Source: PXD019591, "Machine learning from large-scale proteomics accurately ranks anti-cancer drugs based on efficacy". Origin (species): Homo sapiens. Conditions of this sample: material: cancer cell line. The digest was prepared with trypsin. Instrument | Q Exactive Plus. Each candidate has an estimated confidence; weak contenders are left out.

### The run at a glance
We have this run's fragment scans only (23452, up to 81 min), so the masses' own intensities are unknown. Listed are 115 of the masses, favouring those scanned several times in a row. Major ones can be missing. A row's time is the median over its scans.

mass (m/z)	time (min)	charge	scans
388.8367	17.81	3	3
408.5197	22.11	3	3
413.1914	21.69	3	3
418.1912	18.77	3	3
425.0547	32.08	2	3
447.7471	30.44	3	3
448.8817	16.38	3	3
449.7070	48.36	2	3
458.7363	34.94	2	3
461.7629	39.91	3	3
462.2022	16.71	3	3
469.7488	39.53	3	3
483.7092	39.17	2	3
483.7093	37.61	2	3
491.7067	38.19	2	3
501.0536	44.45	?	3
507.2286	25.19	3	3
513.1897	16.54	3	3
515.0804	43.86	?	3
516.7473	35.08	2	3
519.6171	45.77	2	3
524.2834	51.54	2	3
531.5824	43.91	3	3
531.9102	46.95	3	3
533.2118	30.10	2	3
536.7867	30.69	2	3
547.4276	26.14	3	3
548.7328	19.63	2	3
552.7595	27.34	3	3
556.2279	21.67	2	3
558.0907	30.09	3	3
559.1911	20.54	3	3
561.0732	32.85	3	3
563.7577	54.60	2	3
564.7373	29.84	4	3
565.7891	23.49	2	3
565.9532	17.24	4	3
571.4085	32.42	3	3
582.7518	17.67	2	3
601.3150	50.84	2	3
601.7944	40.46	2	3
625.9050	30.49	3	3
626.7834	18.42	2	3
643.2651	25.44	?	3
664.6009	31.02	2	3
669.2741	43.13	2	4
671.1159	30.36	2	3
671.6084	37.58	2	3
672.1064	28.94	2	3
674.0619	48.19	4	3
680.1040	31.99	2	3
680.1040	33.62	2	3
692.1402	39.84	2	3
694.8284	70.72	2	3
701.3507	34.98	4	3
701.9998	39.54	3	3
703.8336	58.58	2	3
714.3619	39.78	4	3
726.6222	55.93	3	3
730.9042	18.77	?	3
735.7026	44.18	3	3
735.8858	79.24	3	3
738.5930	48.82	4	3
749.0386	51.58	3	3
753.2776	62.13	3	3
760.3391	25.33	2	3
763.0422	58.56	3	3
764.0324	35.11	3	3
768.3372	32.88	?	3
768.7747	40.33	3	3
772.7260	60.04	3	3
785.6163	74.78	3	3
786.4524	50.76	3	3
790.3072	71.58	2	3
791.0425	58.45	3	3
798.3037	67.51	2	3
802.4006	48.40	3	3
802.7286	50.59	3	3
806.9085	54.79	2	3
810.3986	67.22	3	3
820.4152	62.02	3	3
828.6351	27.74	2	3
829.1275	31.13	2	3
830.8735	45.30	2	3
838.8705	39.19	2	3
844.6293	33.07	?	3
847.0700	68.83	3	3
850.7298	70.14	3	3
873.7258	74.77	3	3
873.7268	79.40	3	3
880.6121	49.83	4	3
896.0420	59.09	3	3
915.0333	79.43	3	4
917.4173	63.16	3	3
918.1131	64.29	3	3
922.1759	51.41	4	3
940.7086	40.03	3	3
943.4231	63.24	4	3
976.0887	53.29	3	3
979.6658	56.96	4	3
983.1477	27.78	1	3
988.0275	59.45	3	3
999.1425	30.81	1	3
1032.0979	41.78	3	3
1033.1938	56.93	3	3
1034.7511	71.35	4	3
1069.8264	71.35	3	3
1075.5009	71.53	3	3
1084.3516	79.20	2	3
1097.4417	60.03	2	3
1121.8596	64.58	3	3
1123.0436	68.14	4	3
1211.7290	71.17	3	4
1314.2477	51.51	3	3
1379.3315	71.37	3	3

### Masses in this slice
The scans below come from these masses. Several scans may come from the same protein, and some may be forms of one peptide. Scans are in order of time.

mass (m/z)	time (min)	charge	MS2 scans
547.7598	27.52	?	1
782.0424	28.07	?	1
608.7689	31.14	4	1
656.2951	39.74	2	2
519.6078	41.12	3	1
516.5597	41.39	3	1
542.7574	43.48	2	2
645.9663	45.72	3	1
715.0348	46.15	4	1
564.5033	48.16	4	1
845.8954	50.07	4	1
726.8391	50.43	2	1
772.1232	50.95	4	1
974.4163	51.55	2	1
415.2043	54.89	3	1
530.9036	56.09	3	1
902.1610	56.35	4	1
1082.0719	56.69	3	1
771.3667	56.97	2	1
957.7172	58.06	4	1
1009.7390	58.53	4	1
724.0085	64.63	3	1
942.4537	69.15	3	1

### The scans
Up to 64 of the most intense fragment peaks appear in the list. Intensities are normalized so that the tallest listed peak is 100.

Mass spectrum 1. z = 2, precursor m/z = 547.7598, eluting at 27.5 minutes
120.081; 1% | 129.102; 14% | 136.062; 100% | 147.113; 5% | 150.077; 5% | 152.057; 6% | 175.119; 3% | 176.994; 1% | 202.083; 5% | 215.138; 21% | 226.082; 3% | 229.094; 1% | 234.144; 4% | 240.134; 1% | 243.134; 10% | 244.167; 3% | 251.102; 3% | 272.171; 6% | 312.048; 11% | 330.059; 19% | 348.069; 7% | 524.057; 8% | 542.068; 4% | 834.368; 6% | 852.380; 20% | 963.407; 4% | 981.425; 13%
Peak identities: {"y1 +K": 147.113, "y7": 852.380, "y8 +E": 981.425, "b2 +LE": 243.134, "b7": 834.368, "y1-H2O": 129.102, "y8-H2O": 963.407, "a2": 215.138}
ID: LELS[Phospho]PDVNK, 0.65; or LEGDM[Oxidation]SLADK, 0.10
More than one sequence is compatible with the scan.

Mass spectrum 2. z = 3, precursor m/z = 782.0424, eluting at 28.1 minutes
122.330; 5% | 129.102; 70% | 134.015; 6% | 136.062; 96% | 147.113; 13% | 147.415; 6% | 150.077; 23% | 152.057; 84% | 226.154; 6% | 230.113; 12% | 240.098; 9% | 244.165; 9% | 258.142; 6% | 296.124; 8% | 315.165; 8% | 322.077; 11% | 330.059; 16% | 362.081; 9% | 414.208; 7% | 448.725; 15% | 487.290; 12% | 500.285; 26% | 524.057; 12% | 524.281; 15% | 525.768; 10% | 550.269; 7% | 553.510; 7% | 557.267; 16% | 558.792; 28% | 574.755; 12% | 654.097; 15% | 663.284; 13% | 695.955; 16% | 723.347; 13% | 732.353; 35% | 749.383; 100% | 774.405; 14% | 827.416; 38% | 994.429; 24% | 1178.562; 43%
Peak identities: {"y1 +K": 147.113, "y5": 487.290, "y8 +GET": 774.405, "b3 +KGE": 315.165, "b6 +QGG": 557.267, "b11 2+": 524.281, "y1-H2O": 129.102, "y9-H2O": 827.416, "y9-H2O 2+": 414.208, "b12-H3PO4 2+": 558.792, "p-H3PO4 3+": 749.383, "int. TAG": 230.113}
ID: KGEQGGPPPKAS[Phospho]PSTAGETPSGVK, 0.85

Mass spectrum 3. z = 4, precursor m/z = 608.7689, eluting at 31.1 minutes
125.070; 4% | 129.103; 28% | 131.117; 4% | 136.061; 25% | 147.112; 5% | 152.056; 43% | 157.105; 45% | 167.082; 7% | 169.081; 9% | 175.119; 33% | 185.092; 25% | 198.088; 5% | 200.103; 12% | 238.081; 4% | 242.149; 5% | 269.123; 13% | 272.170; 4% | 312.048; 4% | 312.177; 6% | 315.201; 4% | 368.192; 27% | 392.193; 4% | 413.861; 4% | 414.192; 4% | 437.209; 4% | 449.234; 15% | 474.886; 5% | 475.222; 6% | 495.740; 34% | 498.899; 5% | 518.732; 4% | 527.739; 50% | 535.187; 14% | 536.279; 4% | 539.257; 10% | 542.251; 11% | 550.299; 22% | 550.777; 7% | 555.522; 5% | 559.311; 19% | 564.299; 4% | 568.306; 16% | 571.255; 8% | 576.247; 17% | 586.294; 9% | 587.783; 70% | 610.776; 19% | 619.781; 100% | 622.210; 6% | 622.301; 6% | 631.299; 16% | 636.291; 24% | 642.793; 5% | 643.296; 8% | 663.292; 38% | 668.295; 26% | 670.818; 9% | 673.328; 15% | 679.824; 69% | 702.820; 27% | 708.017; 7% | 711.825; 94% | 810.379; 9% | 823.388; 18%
Peak identities: {"y1 +R": 175.119, "y2 +H": 312.177, "y3 +H": 449.234, "y4 +H": 586.294, "y5 +S": 673.328, "y6 +H": 810.379, "y8 2+ +PM[Oxidation]": 527.739, "y9 2+ +S": 571.255, "y10 2+ +P": 619.781, "y11 2+ +S": 663.292, "y12 2+ +P": 711.825, "y12 3+": 474.886, "b2 +AQ": 200.103, "y8-CH4SO 2+": 495.740, "y8-H2O 2+": 518.732, "y9-CH4SO 2+": 539.257, "y10-CH4SO 2+": 587.783, "y10-H2O 2+": 610.776, "y11-CH4SO 2+": 631.299, "y12-CH4SO 2+": 679.824, "y12-H2O 2+": 702.820, "b3-H3PO4": 269.123, "b4-H3PO4": 368.192, "b5-H2O": 535.187, "b6-H3PO4": 568.306, "int. PS-H2O": 167.082, "int. PS": 185.092, "y12 3+ isotope": 475.222}
ID: AQS[Phospho]VSLEGSAPSPSPM[Oxidation]HSHHHR, 0.90; or AQSVS[Phospho]LEGSAPSPSPM[Oxidation]HSHHHR, 0.05
Too few site-determining ions to place the modification firmly.

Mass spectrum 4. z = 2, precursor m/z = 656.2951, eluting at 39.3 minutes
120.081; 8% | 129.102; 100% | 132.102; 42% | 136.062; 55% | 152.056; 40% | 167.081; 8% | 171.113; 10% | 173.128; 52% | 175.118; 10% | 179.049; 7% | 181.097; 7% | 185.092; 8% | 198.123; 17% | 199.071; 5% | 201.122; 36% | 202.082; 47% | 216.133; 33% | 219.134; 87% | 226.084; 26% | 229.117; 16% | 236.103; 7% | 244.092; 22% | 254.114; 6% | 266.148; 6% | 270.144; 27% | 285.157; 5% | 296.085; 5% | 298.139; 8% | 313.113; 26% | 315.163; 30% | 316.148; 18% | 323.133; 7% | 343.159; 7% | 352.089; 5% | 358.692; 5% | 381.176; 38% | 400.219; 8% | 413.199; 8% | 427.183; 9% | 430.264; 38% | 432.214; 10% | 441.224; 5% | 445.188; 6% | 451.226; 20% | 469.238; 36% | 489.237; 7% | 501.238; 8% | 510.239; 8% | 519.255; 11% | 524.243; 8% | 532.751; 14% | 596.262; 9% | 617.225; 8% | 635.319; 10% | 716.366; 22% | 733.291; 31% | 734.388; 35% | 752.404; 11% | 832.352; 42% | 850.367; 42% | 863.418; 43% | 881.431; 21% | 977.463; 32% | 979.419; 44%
Peak identities: {"y1 +I": 132.102, "y2 +S": 219.134, "b2 +KS": 216.133, "b4 +PS": 400.219, "b8": 850.367, "b9 +E": 979.419, "y2-H2O": 201.122, "y3-H2O": 315.163, "y3-NH3": 316.148, "y4-NH3": 445.188, "b2-H2O": 198.123, "b5-H3PO4": 469.238, "b7-H2O": 733.291, "b8-H3PO4": 752.404, "b8-H2O": 832.352, "b9-H3PO4": 881.431, "b9-H3PO4 2+": 441.224, "int. VEN": 343.159, "int. PSS[Phospho]": 352.089, "int. PSVE": 413.199}
ID: KSPSS[Phospho]PSVENSI, 0.95

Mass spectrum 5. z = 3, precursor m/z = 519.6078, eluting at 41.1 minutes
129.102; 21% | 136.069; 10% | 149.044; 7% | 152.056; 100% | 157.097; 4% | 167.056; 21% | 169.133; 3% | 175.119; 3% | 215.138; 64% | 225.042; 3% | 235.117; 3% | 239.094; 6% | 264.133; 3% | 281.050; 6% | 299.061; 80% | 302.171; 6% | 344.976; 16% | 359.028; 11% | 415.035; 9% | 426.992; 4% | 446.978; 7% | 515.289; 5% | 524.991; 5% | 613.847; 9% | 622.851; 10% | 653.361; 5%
Peak identities: none
ID: unidentified

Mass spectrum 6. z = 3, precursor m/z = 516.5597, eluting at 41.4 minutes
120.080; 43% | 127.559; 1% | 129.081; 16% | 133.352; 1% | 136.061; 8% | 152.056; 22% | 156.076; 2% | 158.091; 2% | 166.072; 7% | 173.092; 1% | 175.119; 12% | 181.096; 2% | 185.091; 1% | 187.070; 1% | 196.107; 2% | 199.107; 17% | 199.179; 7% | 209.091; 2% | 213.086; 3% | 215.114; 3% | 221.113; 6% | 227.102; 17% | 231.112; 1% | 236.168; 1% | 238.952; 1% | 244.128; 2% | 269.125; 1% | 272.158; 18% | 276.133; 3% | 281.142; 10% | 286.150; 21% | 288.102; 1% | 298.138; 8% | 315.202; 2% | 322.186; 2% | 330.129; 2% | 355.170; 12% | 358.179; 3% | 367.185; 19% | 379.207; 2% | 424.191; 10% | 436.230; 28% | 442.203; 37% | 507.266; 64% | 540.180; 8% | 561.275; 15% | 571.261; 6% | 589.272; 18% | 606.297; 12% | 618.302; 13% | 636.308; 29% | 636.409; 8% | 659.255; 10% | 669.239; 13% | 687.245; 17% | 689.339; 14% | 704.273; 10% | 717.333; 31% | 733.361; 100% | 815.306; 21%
Peak identities: {"y1 +R": 175.119, "y3 +FG": 379.207, "y4 +G": 436.230, "y5 +A": 507.266, "y6 +E": 636.308, "y7 +P": 733.361, "y7 2+": 367.185, "b2 +RE": 286.150, "b4 +S[Phospho]S": 540.180, "b5 +F": 687.245, "b6 +Q": 815.306, "y1-NH3": 158.091, "y2-NH3": 215.114, "y6-H2O": 618.302, "y7-H2O 2+": 358.179, "b2-NH3": 269.125, "b3-H3PO4": 355.170, "b4-H3PO4": 442.203, "b5-H3PO4": 589.272, "b5-H2O": 669.239, "b6-H3PO4": 717.333, "a5": 659.255, "int. PE-CO": 199.107, "int. PE-H2O": 209.091, "int. PE": 227.102, "int. FQ": 276.133, "int. PEA": 298.138, "immonium F": 120.080}
ID: RES[Phospho]SFQPEAGFGR, 0.85; or RESS[Phospho]FQPEAGFGR, 0.10
Too few site-determining ions to place the modification firmly.

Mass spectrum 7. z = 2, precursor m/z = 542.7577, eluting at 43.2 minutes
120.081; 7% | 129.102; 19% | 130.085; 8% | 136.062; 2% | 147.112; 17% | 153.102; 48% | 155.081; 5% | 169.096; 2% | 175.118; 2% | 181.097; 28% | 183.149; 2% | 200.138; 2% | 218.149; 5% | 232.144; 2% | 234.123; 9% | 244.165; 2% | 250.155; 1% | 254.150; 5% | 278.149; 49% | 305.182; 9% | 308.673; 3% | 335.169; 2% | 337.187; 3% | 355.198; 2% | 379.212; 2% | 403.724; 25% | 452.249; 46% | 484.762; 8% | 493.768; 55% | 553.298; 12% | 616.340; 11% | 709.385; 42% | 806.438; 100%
Peak identities: {"y1 +K": 147.112, "y2 +A": 218.149, "y3 +S": 305.182, "y4 +F": 452.249, "y5 +T": 553.298, "y7 +GV": 709.385, "y7 2+": 355.198, "y8 +P": 806.438, "y8 2+": 403.724, "y1-H2O": 129.102, "y1-NH3": 130.085, "y2-H2O": 200.138, "b2-H3PO4": 181.097, "b3-H3PO4": 278.149, "b4-H3PO4": 335.169, "p-H3PO4 2+": 493.768, "int. PG": 155.081, "int. PGV": 254.150, "immonium F": 120.081}
ID: T[Phospho]PPGVTFSAK, 0.99

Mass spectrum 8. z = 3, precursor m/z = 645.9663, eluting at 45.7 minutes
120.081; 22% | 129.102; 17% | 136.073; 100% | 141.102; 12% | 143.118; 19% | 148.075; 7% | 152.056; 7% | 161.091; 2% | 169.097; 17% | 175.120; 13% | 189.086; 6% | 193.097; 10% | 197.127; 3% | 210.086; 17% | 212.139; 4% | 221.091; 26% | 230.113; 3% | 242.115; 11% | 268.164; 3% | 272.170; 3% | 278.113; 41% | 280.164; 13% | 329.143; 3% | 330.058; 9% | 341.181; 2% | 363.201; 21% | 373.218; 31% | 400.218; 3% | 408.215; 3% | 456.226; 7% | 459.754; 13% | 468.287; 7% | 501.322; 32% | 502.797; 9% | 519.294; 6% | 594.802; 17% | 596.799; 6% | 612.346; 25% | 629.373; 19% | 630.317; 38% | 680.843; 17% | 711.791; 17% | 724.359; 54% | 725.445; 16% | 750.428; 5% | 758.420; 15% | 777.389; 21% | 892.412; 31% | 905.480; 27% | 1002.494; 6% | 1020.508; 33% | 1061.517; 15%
Peak identities: none
ID: no peptide assigned

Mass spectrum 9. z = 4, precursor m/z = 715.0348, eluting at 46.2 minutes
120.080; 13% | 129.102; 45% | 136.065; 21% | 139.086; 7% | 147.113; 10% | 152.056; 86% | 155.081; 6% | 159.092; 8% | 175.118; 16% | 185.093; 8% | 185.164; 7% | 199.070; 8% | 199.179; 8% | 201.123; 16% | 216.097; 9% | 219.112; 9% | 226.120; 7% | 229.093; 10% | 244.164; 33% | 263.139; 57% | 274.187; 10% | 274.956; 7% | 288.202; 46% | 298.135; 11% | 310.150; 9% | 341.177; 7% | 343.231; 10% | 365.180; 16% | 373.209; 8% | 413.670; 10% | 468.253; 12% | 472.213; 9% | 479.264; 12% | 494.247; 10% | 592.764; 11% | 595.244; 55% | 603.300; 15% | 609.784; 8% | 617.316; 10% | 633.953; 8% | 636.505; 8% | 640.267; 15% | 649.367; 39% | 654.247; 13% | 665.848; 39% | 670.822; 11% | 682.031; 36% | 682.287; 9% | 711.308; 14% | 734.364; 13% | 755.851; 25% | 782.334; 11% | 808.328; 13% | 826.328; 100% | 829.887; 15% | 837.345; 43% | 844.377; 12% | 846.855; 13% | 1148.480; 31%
Peak identities: {"y1 +K": 147.113, "y2 +P": 244.164, "y5 +PSS[Phospho]": 595.244, "b3 +TAH": 310.150, "b6 +NSE": 640.267, "b7 +A": 711.308, "b8 +D": 826.328, "b8 2+": 413.670, "y1-H2O": 129.102, "b2-H2O": 155.081, "b8-H2O": 808.328, "immonium F": 120.080}
ID: TAHNSEADLEES[Phospho]FNEHELEPSS[Phospho]PK, 0.75; or TAHNSEADLEES[Phospho]FNEHELEPS[Phospho]SPK, 0.15
Too few site-determining ions to place the modification firmly.

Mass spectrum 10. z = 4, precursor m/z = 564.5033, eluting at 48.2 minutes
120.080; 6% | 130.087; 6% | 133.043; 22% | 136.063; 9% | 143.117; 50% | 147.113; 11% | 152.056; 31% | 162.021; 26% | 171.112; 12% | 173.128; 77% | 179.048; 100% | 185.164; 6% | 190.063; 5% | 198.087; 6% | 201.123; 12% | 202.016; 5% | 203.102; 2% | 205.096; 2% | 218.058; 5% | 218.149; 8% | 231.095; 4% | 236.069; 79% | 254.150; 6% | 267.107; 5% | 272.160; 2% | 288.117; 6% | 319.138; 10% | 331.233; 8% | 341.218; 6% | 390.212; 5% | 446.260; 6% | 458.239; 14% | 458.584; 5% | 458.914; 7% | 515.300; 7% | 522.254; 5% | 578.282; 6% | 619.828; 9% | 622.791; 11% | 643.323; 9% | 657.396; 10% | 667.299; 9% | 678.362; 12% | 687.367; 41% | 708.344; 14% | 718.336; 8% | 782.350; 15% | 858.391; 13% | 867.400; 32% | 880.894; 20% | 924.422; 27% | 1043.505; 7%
Peak identities: {"y1 +C[Carbamidomethyl]": 179.048, "y2 +G": 236.069, "b2 +GL": 171.112, "b3 +T": 272.160, "b12 2+": 643.323, "b16 2+": 867.400, "b17 2+ +N": 924.422, "y2-H2O": 218.058, "b3-H2O": 254.150, "b16-H2O 2+": 858.391, "a2": 143.117, "int. TE-CO": 203.102, "int. GF": 205.096, "int. TE": 231.095, "int. HE": 267.107, "int. TEG": 288.117, "immonium F": 120.080, "immonium C(cam)": 133.043}
ID: GLTEGLHGFHVHEFGDNTAGC[Carbamidomethyl], 0.90

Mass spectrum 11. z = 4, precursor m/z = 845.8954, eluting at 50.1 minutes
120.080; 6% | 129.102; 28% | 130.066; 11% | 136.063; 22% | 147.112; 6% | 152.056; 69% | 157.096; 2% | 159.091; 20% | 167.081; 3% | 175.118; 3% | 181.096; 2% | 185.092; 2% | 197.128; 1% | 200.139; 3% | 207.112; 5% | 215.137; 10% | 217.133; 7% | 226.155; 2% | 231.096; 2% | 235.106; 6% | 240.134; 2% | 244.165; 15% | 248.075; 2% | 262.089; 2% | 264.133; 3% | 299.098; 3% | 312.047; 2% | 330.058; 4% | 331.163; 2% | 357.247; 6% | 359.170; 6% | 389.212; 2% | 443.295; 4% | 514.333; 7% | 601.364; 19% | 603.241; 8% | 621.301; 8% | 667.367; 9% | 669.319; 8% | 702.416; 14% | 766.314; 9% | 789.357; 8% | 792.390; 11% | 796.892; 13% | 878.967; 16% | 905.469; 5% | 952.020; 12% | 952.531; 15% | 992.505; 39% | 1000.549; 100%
Peak identities: {"y1 +K": 147.112, "y2 +P": 244.165, "y4 +AK": 443.295, "y5 +A": 514.333, "y6 +S": 601.364, "y7 +T": 702.416, "y17 2+": 952.020, "y18 2+ +P": 1000.549, "y18 3+": 667.367, "y1-H2O": 129.102, "y2-H2O": 226.155, "int. TSAA": 331.163, "immonium W": 159.091}
ID: SKSS[Phospho]PTS[Phospho]PTSC[Carbamidomethyl]TPPPRPPVLEEWTSAAKPK, 0.15; or SKSS[Phospho]PTSPTSC[Carbamidomethyl]T[Phospho]PPPRPPVLEEWTSAAKPK, 0.10; or SKSSPTS[Phospho]PTSC[Carbamidomethyl]T[Phospho]PPPRPPVLEEWTSAAKPK, 0.05; or S[Phospho]KSSPTS[Phospho]PTSC[Carbamidomethyl]TPPPRPPVLEEWTSAAKPK, 0.05
Too few site-determining ions to place the modification firmly.

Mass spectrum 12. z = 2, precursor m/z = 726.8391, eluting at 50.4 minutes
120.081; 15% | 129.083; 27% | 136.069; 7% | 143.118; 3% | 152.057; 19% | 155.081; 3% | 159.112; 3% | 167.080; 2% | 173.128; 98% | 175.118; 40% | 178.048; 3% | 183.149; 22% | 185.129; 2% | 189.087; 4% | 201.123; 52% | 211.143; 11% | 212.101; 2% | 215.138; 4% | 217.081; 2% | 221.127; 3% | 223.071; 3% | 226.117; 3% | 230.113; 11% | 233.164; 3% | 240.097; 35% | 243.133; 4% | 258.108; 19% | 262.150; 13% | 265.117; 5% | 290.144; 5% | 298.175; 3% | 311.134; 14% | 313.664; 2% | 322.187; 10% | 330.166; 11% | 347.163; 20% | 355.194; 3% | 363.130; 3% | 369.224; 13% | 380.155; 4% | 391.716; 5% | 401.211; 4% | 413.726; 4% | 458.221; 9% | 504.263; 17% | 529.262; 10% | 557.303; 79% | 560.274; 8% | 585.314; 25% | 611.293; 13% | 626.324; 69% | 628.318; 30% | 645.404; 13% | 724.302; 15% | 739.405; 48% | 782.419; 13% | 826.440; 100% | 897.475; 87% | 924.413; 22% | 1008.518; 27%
Peak identities: {"y1 +R": 175.118, "y2 +D": 290.144, "y3 +G": 347.163, "y5 +PL": 557.303, "y6 +S[Phospho]": 724.302, "y8 +SL": 924.413, "b2 +SL": 201.123, "b3 +E": 330.166, "b4 +Q": 458.221, "b5 +A": 529.262, "y6-H3PO4": 626.324, "y6-H3PO4 2+": 313.664, "y7-H3PO4": 739.405, "y8-H3PO4": 826.440, "y8-H3PO4 2+": 413.726, "y9-H3PO4": 897.475, "b10-H3PO4": 1008.518, "a2": 173.128, "int. PL-CO": 183.149, "int. PL": 211.143, "int. LE-CO": 215.138, "int. EQ-CO": 230.113, "int. EQ-H2O": 240.097, "int. LE": 243.133, "int. EQ": 258.108}
ID: SLEQASLS[Phospho]PLGDR, 0.99

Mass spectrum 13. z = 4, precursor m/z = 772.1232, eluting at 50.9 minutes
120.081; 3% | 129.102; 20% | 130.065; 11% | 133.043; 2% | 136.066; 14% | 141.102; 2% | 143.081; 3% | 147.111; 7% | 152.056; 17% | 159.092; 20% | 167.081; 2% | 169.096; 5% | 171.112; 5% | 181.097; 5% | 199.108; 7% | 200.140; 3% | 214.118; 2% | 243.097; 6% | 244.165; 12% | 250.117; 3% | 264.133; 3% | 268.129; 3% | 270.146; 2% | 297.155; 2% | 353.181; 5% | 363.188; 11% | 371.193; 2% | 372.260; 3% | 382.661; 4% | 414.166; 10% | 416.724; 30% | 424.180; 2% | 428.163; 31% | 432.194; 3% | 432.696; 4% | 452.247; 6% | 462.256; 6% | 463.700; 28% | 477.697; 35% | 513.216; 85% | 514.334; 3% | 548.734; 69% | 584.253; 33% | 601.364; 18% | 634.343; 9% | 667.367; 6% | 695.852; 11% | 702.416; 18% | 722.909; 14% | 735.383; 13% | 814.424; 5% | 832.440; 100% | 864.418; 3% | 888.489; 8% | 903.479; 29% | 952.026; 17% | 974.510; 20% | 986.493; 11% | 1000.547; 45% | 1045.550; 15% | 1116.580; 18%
Peak identities: {"y1 +K": 147.111, "y2 +P": 244.165, "y3 +K": 372.260, "y5 +AA": 514.334, "y6 +S": 601.364, "y7 +T": 702.416, "y8 +W": 888.489, "y17 2+": 952.026, "y18 2+ +P": 1000.547, "y18 3+": 667.367, "y1-H2O": 129.102, "immonium C(cam)": 133.043, "immonium W": 159.092}
ID: SSPTS[Phospho]PTSC[Carbamidomethyl]TPPPRPPVLEEWTSAAKPK, 0.30; or SS[Phospho]PTSPTSC[Carbamidomethyl]TPPPRPPVLEEWTSAAKPK, 0.30; or S[Phospho]SPTSPTSC[Carbamidomethyl]TPPPRPPVLEEWTSAAKPK, 0.10; or SSPTSPTSC[Carbamidomethyl]T[Phospho]PPPRPPVLEEWTSAAKPK, 0.05
Too few site-determining ions to place the modification firmly.

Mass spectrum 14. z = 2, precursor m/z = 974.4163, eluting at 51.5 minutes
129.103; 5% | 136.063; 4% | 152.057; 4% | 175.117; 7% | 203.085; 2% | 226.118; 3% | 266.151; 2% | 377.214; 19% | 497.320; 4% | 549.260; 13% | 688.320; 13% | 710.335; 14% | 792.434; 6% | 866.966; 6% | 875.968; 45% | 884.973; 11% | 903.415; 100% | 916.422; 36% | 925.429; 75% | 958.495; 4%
Peak identities: none
ID: no peptide assigned

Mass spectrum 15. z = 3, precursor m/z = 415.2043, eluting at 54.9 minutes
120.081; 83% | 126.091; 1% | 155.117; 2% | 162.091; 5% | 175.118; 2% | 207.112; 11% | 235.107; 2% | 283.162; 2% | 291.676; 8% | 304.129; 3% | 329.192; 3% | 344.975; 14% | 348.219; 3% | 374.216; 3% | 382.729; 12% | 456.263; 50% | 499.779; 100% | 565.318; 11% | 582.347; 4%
Peak identities: {"y1 +R": 175.118, "y3 +PG": 329.192, "y5 +PR": 582.347, "y5 2+": 291.676, "y6 2+ +L": 348.219, "b2 +FS": 235.107, "y5-NH3": 565.318, "y5-NH3 2+": 283.162, "y7-H3PO4 2+": 382.729, "y8-H3PO4 2+": 456.263, "y9-H3PO4 2+": 499.779, "a2": 207.112, "immonium F": 120.081}
ID: FSFS[Phospho]LPRPGR, 0.99

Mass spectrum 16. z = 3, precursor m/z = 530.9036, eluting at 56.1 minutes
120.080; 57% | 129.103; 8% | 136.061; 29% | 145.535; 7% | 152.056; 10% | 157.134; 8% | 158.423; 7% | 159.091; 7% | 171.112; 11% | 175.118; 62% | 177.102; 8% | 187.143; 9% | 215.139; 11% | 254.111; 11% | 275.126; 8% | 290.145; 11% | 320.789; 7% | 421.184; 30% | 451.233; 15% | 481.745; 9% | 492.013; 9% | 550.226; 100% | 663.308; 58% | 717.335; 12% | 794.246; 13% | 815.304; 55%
Peak identities: {"y1 +R": 175.118, "y2 +D": 290.145, "y3 +M": 421.184, "y4 +E": 550.226, "y5 +L": 663.308, "b7": 815.304, "immonium F": 120.080}
ID: ARS[Phospho]GTFDLLEMDR, 0.55; or ARSGT[Phospho]FDLLEMDR, 0.45
Too few site-determining ions to place the modification firmly.

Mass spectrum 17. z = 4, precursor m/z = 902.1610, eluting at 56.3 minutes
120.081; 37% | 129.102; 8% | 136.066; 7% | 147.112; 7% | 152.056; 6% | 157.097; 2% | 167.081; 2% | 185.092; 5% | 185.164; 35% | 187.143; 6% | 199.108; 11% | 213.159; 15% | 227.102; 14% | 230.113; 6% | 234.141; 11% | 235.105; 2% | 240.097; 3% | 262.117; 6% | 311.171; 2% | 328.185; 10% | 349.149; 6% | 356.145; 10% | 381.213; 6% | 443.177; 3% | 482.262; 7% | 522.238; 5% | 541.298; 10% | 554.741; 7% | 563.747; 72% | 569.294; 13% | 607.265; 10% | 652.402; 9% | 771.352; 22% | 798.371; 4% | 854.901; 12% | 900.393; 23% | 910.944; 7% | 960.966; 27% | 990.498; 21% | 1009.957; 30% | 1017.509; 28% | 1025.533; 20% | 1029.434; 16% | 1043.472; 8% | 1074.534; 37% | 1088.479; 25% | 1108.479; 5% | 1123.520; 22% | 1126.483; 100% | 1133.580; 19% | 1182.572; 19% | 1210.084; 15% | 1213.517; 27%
Peak identities: {"y1 +K": 147.112, "y3 +FS": 381.213, "y4 +T": 482.262, "y5 +S": 569.294, "y7 +SD": 771.352, "y8 +E": 900.393, "y9 +E": 1029.434, "y10 +P": 1126.483, "y10 2+": 563.747, "y11 +S": 1213.517, "y11 2+": 607.265, "b2 +LV": 213.159, "b3 +D": 328.185, "b18 2+": 1009.957, "b20 2+ +LN": 1123.520, "b21 3+ +F": 798.371, "y1-H2O": 129.102, "y10-H2O": 1108.479, "y10-H2O 2+": 554.741, "b10-H3PO4": 1088.479, "b18-H3PO4 2+": 960.966, "b19-H3PO4 2+": 1017.509, "b20-H3PO4 2+": 1074.534, "a2": 185.164, "int. PS-CO": 157.097, "int. PS-H2O": 167.081, "int. PS": 185.092, "int. PE-CO": 199.108, "int. PE": 227.102, "int. NF": 262.117, "int. NFS": 349.149, "int. PEE": 356.145, "int. SPEE": 443.177, "immonium F": 120.081}
ID: LVDVS[Phospho]PDRGS[Phospho]PPSRVPQALNFSPEESDSTFSK, 0.90; or LVDVS[Phospho]PDRGSPPS[Phospho]RVPQALNFSPEESDSTFSK, 0.05
Too few site-determining ions to place the modification firmly.

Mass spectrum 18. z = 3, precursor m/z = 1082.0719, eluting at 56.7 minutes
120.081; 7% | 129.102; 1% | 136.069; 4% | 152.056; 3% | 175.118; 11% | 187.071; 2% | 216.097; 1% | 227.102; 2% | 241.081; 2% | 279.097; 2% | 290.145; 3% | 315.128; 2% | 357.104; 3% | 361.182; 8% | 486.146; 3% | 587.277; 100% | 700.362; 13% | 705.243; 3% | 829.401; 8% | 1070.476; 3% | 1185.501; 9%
Peak identities: {"y1 +R": 175.118, "y2 +D": 290.145, "y3 +A": 361.182, "y5 +PE": 587.277, "y6 +I": 700.362, "y7 +E": 829.401, "b2 +YD": 279.097, "y10-H3PO4": 1070.476, "y11-H3PO4": 1185.501, "b6-NH3": 705.243, "int. EG": 187.071, "int. TN": 216.097, "int. PE": 227.102, "int. GEQ": 315.128, "immonium F": 120.081}
ID: YDTNNNEEEEGEQFDFDS[Phospho]GDEIPEADR, 0.90

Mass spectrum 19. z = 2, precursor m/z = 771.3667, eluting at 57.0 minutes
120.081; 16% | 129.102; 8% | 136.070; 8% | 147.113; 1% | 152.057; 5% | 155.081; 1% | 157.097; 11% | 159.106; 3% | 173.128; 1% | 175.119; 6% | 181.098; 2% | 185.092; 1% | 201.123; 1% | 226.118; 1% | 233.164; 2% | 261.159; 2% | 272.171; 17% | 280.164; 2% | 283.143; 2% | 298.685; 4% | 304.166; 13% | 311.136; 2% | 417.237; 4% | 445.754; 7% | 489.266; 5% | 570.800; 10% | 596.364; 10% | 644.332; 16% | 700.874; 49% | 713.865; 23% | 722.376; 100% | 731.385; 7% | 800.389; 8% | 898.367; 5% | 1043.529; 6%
Peak identities: none
ID: unassigned

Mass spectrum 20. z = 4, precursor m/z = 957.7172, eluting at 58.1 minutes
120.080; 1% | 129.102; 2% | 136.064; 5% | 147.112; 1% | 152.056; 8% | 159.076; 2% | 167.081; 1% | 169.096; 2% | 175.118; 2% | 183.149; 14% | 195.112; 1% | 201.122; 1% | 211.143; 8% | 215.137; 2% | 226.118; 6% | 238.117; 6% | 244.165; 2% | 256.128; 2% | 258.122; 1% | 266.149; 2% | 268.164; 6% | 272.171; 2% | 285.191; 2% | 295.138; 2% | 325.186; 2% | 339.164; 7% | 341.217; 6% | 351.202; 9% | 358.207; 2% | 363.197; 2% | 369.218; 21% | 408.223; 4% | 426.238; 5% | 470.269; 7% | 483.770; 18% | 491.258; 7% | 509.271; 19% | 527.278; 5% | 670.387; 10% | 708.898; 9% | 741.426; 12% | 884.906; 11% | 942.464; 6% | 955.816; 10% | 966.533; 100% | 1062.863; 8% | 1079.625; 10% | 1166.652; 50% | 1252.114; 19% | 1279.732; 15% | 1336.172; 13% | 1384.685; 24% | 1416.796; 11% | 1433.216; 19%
Peak identities: {"y1 +R": 175.118, "y2 +P": 272.171, "y4 +TP": 470.269, "y6 +TV": 670.387, "y7 +A": 741.426, "y9 +PQ": 966.533, "y9 2+": 483.770, "y10 +L": 1079.625, "y11 +S": 1166.652, "y12 +I": 1279.732, "y13 +H": 1416.796, "y13 2+": 708.898, "y22 2+": 1252.114, "y24 2+ +PA": 1336.172, "y25 2+ +P": 1384.685, "y26 2+ +P": 1433.216, "y26 3+": 955.816, "b2 +GT": 159.076, "b3 +P": 256.128, "b4 +L": 369.218, "b5 +G": 426.238, "b6 +T": 527.278, "b3-H2O": 238.117, "b4-H2O": 351.202, "b5-H2O": 408.223, "b6-H2O": 509.271, "a4": 341.217, "int. PA": 169.096, "int. PL-CO": 183.149, "int. PP": 195.112, "int. IS": 201.122, "int. PL": 211.143, "int. PQ": 226.118, "int. PPA": 266.149, "int. PLG": 268.164}
ID: GTPLGTPATS[Phospho]PPPAPLC[Carbamidomethyl]HSDDYVHISLPQATVTPPR, 0.80; or GTPLGTPAT[Phospho]SPPPAPLC[Carbamidomethyl]HSDDYVHISLPQATVTPPR, 0.10; or GTPLGT[Phospho]PATSPPPAPLC[Carbamidomethyl]HSDDYVHISLPQATVTPPR, 0.05
Too few site-determining ions to place the modification firmly.

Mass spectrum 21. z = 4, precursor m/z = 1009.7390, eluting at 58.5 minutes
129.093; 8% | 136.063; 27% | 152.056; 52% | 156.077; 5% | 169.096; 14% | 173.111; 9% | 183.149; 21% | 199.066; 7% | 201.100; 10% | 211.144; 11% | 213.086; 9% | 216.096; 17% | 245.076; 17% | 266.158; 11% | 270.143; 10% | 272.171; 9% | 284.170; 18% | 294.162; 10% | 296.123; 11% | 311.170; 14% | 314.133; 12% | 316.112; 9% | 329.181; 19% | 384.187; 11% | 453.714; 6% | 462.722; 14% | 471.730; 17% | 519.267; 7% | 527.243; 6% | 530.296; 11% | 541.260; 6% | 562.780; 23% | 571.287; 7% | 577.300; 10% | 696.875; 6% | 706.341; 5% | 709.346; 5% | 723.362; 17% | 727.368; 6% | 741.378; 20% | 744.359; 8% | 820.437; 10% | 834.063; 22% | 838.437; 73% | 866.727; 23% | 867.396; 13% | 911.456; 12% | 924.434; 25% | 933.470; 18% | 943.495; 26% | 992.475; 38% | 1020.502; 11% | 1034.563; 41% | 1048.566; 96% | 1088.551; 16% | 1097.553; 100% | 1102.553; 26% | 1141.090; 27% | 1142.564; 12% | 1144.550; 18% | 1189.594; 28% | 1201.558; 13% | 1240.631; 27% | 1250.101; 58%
Peak identities: {"y2 +HK": 284.170, "y8": 838.437, "y10 +PV": 1034.563, "y11 +S[Phospho]": 1201.558, "y18 2+": 992.475, "y20 2+ +PI": 1097.553, "b2 +QS": 216.096, "b3 +L": 329.181, "b5 +PD": 541.260, "b7 +TV": 741.378, "b11": 1142.564, "y2-H2O": 266.158, "y8-H2O": 820.437, "y12-H3PO4": 1240.631, "y18-H3PO4 2+": 943.495, "y20-H3PO4 2+": 1048.566, "y20-H2O 2+": 1088.551, "y22-H3PO4 2+": 1141.090, "b3-H2O": 311.170, "b7-H2O": 723.362, "b9-H2O": 924.434, "int. LP-CO": 183.149, "int. LP": 211.144, "int. PD": 213.086, "int. ED": 245.076, "int. PDT-H2O": 296.123, "int. PDT": 314.133, "int. AED": 316.112, "int. PDTVN": 527.243, "int. PITFA": 530.296}
ID: QSLPDTVNSLSAAEDEGQPITFAVQVHS[Phospho]PVPSEAGIHK, 0.90

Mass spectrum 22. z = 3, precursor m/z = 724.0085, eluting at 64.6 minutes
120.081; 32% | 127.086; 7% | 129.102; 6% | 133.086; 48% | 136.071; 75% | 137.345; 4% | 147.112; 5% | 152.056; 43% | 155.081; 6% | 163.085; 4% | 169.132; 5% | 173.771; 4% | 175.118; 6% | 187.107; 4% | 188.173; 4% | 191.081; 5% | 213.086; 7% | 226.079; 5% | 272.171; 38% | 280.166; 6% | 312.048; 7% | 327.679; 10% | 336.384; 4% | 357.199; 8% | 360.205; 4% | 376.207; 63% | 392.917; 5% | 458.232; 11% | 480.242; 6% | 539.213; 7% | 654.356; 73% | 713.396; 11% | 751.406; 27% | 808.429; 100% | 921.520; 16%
Peak identities: {"y1 +R": 175.118, "y2 +P": 272.171, "y4 +GE": 458.232, "y6 +PV": 654.356, "y6 2+": 327.679, "y7 +P": 751.406, "y7 2+": 376.207, "y8 +G": 808.429, "y9 +L": 921.520, "b2-H2O": 213.086, "b4-H2O": 539.213, "int. GP-CO": 127.086, "int. GP": 155.081, "int. PPVGE": 480.242}
ID: ETYYLSDS[Phospho]PLLGPPVGEPR, 0.60; or ETYYLS[Phospho]DSPLLGPPVGEPR, 0.15; or ET[Phospho]YYLSDSPLLGPPVGEPR, 0.10
Too few site-determining ions to place the modification firmly.

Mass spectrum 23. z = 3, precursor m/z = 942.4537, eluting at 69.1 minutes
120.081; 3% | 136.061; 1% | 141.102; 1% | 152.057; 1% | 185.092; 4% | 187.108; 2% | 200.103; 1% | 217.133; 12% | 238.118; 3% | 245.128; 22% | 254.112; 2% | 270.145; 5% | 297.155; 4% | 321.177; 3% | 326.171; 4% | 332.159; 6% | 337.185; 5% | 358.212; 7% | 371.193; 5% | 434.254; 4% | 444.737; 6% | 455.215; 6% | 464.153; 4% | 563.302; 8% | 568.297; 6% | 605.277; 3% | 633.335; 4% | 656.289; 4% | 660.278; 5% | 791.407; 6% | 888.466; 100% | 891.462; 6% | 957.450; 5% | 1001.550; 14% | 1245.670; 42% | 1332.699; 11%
Peak identities: {"y3 +SSK": 321.177, "y5 +EL": 563.302, "y7 +LD": 791.407, "y8 +P": 888.466, "y8 2+": 444.737, "y9 +I": 1001.550, "y11 +PF": 1245.670, "y12 +S": 1332.699, "b2 +VS": 187.108, "b6": 605.277, "b3-H2O": 270.145, "b4-H2O": 371.193, "b10-H3PO4": 957.450, "int. SP": 185.092, "int. AQ": 200.103, "int. PF-CO": 217.133, "int. PF": 245.128, "int. PAQ": 297.155, "int. PLD": 326.171, "int. SPF": 332.159, "int. PFI": 358.212, "int. PLDE": 455.215, "int. PLDEL": 568.297, "immonium F": 120.081}
ID: VSTTTDS[Phospho]PVSPAQAASPFIPLDELSSK, 0.45; or VSTTTDSPVS[Phospho]PAQAASPFIPLDELSSK, 0.40
Too few site-determining ions to place the modification firmly.

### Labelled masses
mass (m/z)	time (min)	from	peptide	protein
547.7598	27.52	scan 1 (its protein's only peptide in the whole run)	LELS[Phospho]PDVNK (uncertain)	RSPH10B2 (or a close relative), if the peptide is right (rests on one peptide)
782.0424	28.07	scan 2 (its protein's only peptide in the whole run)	KGEQGGPPPKAS[Phospho]PSTAGETPSGVK	EIF2B4 (rests on one peptide)
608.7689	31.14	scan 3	AQS[Phospho]VSLEGSAPSPSPM[Oxidation]HSHHHR (site uncertain)	RASGRP2
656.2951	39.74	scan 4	KSPSS[Phospho]PSVENSI	IPCEF1 (or a close relative)
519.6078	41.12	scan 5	unassigned	-
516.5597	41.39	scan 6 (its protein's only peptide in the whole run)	RES[Phospho]SFQPEAGFGR (site uncertain)	HOXB4 (rests on one peptide)
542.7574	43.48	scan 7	T[Phospho]PPGVTFSAK	RAB44
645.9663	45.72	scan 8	unassigned	-
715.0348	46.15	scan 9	TAHNSEADLEES[Phospho]FNEHELEPSS[Phospho]PK (site uncertain)	PHF6
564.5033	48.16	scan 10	GLTEGLHGFHVHEFGDNTAGC[Carbamidomethyl]	SOD1
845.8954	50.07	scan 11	SKSS[Phospho]PTS[Phospho]PTSC[Carbamidomethyl]TPPPRPPVLEEWTSAAKPK (only a guess)	RASGRP2, if the peptide is right
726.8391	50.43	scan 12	SLEQASLS[Phospho]PLGDR	IPCEF1 (or a close relative)
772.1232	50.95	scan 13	SSPTS[Phospho]PTSC[Carbamidomethyl]TPPPRPPVLEEWTSAAKPK (only a guess)	RASGRP2, if the peptide is right
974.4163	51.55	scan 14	unassigned	-
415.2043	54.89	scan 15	FSFS[Phospho]LPRPGR	RASGRP2
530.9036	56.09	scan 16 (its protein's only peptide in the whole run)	ARS[Phospho]GTFDLLEMDR (site uncertain)	PANK4 (rests on one peptide)
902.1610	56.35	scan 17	LVDVS[Phospho]PDRGS[Phospho]PPSRVPQALNFSPEESDSTFSK (site uncertain)	GTSE1
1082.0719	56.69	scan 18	YDTNNNEEEEGEQFDFDS[Phospho]GDEIPEADR	ARHGEF10
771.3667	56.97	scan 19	unassigned	-
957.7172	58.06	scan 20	GTPLGTPATS[Phospho]PPPAPLC[Carbamidomethyl]HSDDYVHISLPQATVTPPR (site uncertain)	TSC1
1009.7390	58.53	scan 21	QSLPDTVNSLSAAEDEGQPITFAVQVHS[Phospho]PVPSEAGIHK	IPCEF1 (or a close relative)
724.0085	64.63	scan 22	ETYYLSDS[Phospho]PLLGPPVGEPR (site uncertain)	GTSE1
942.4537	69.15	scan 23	VSTTTDS[Phospho]PVSPAQAASPFIPLDELSSK (site uncertain)	PABIR1

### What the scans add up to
- Scans 3 and 15: 2 peptides of RAS guanyl-releasing protein 2 (RASGRP2, Q7LDG7). These scans cover residues 552-573 and 575-584 of its 609 residues. Scans 11 and 13 may belong here too.
- Scans 4, 12 and 21: 3 peptides of Interactor protein for cytohesin exchange factors 1 (IPCEF1, Q8WWN9). These scans cover residues 219-256, 319-331 and 426-437 of its 437 residues. Each could also come from a close relative.
- Scans 17 and 22: 2 peptides of G2 and S phase-expressed protein 1 (GTSE1, Q9NYZ3). These scans cover residues 164-182 and 590-621 of its 739 residues.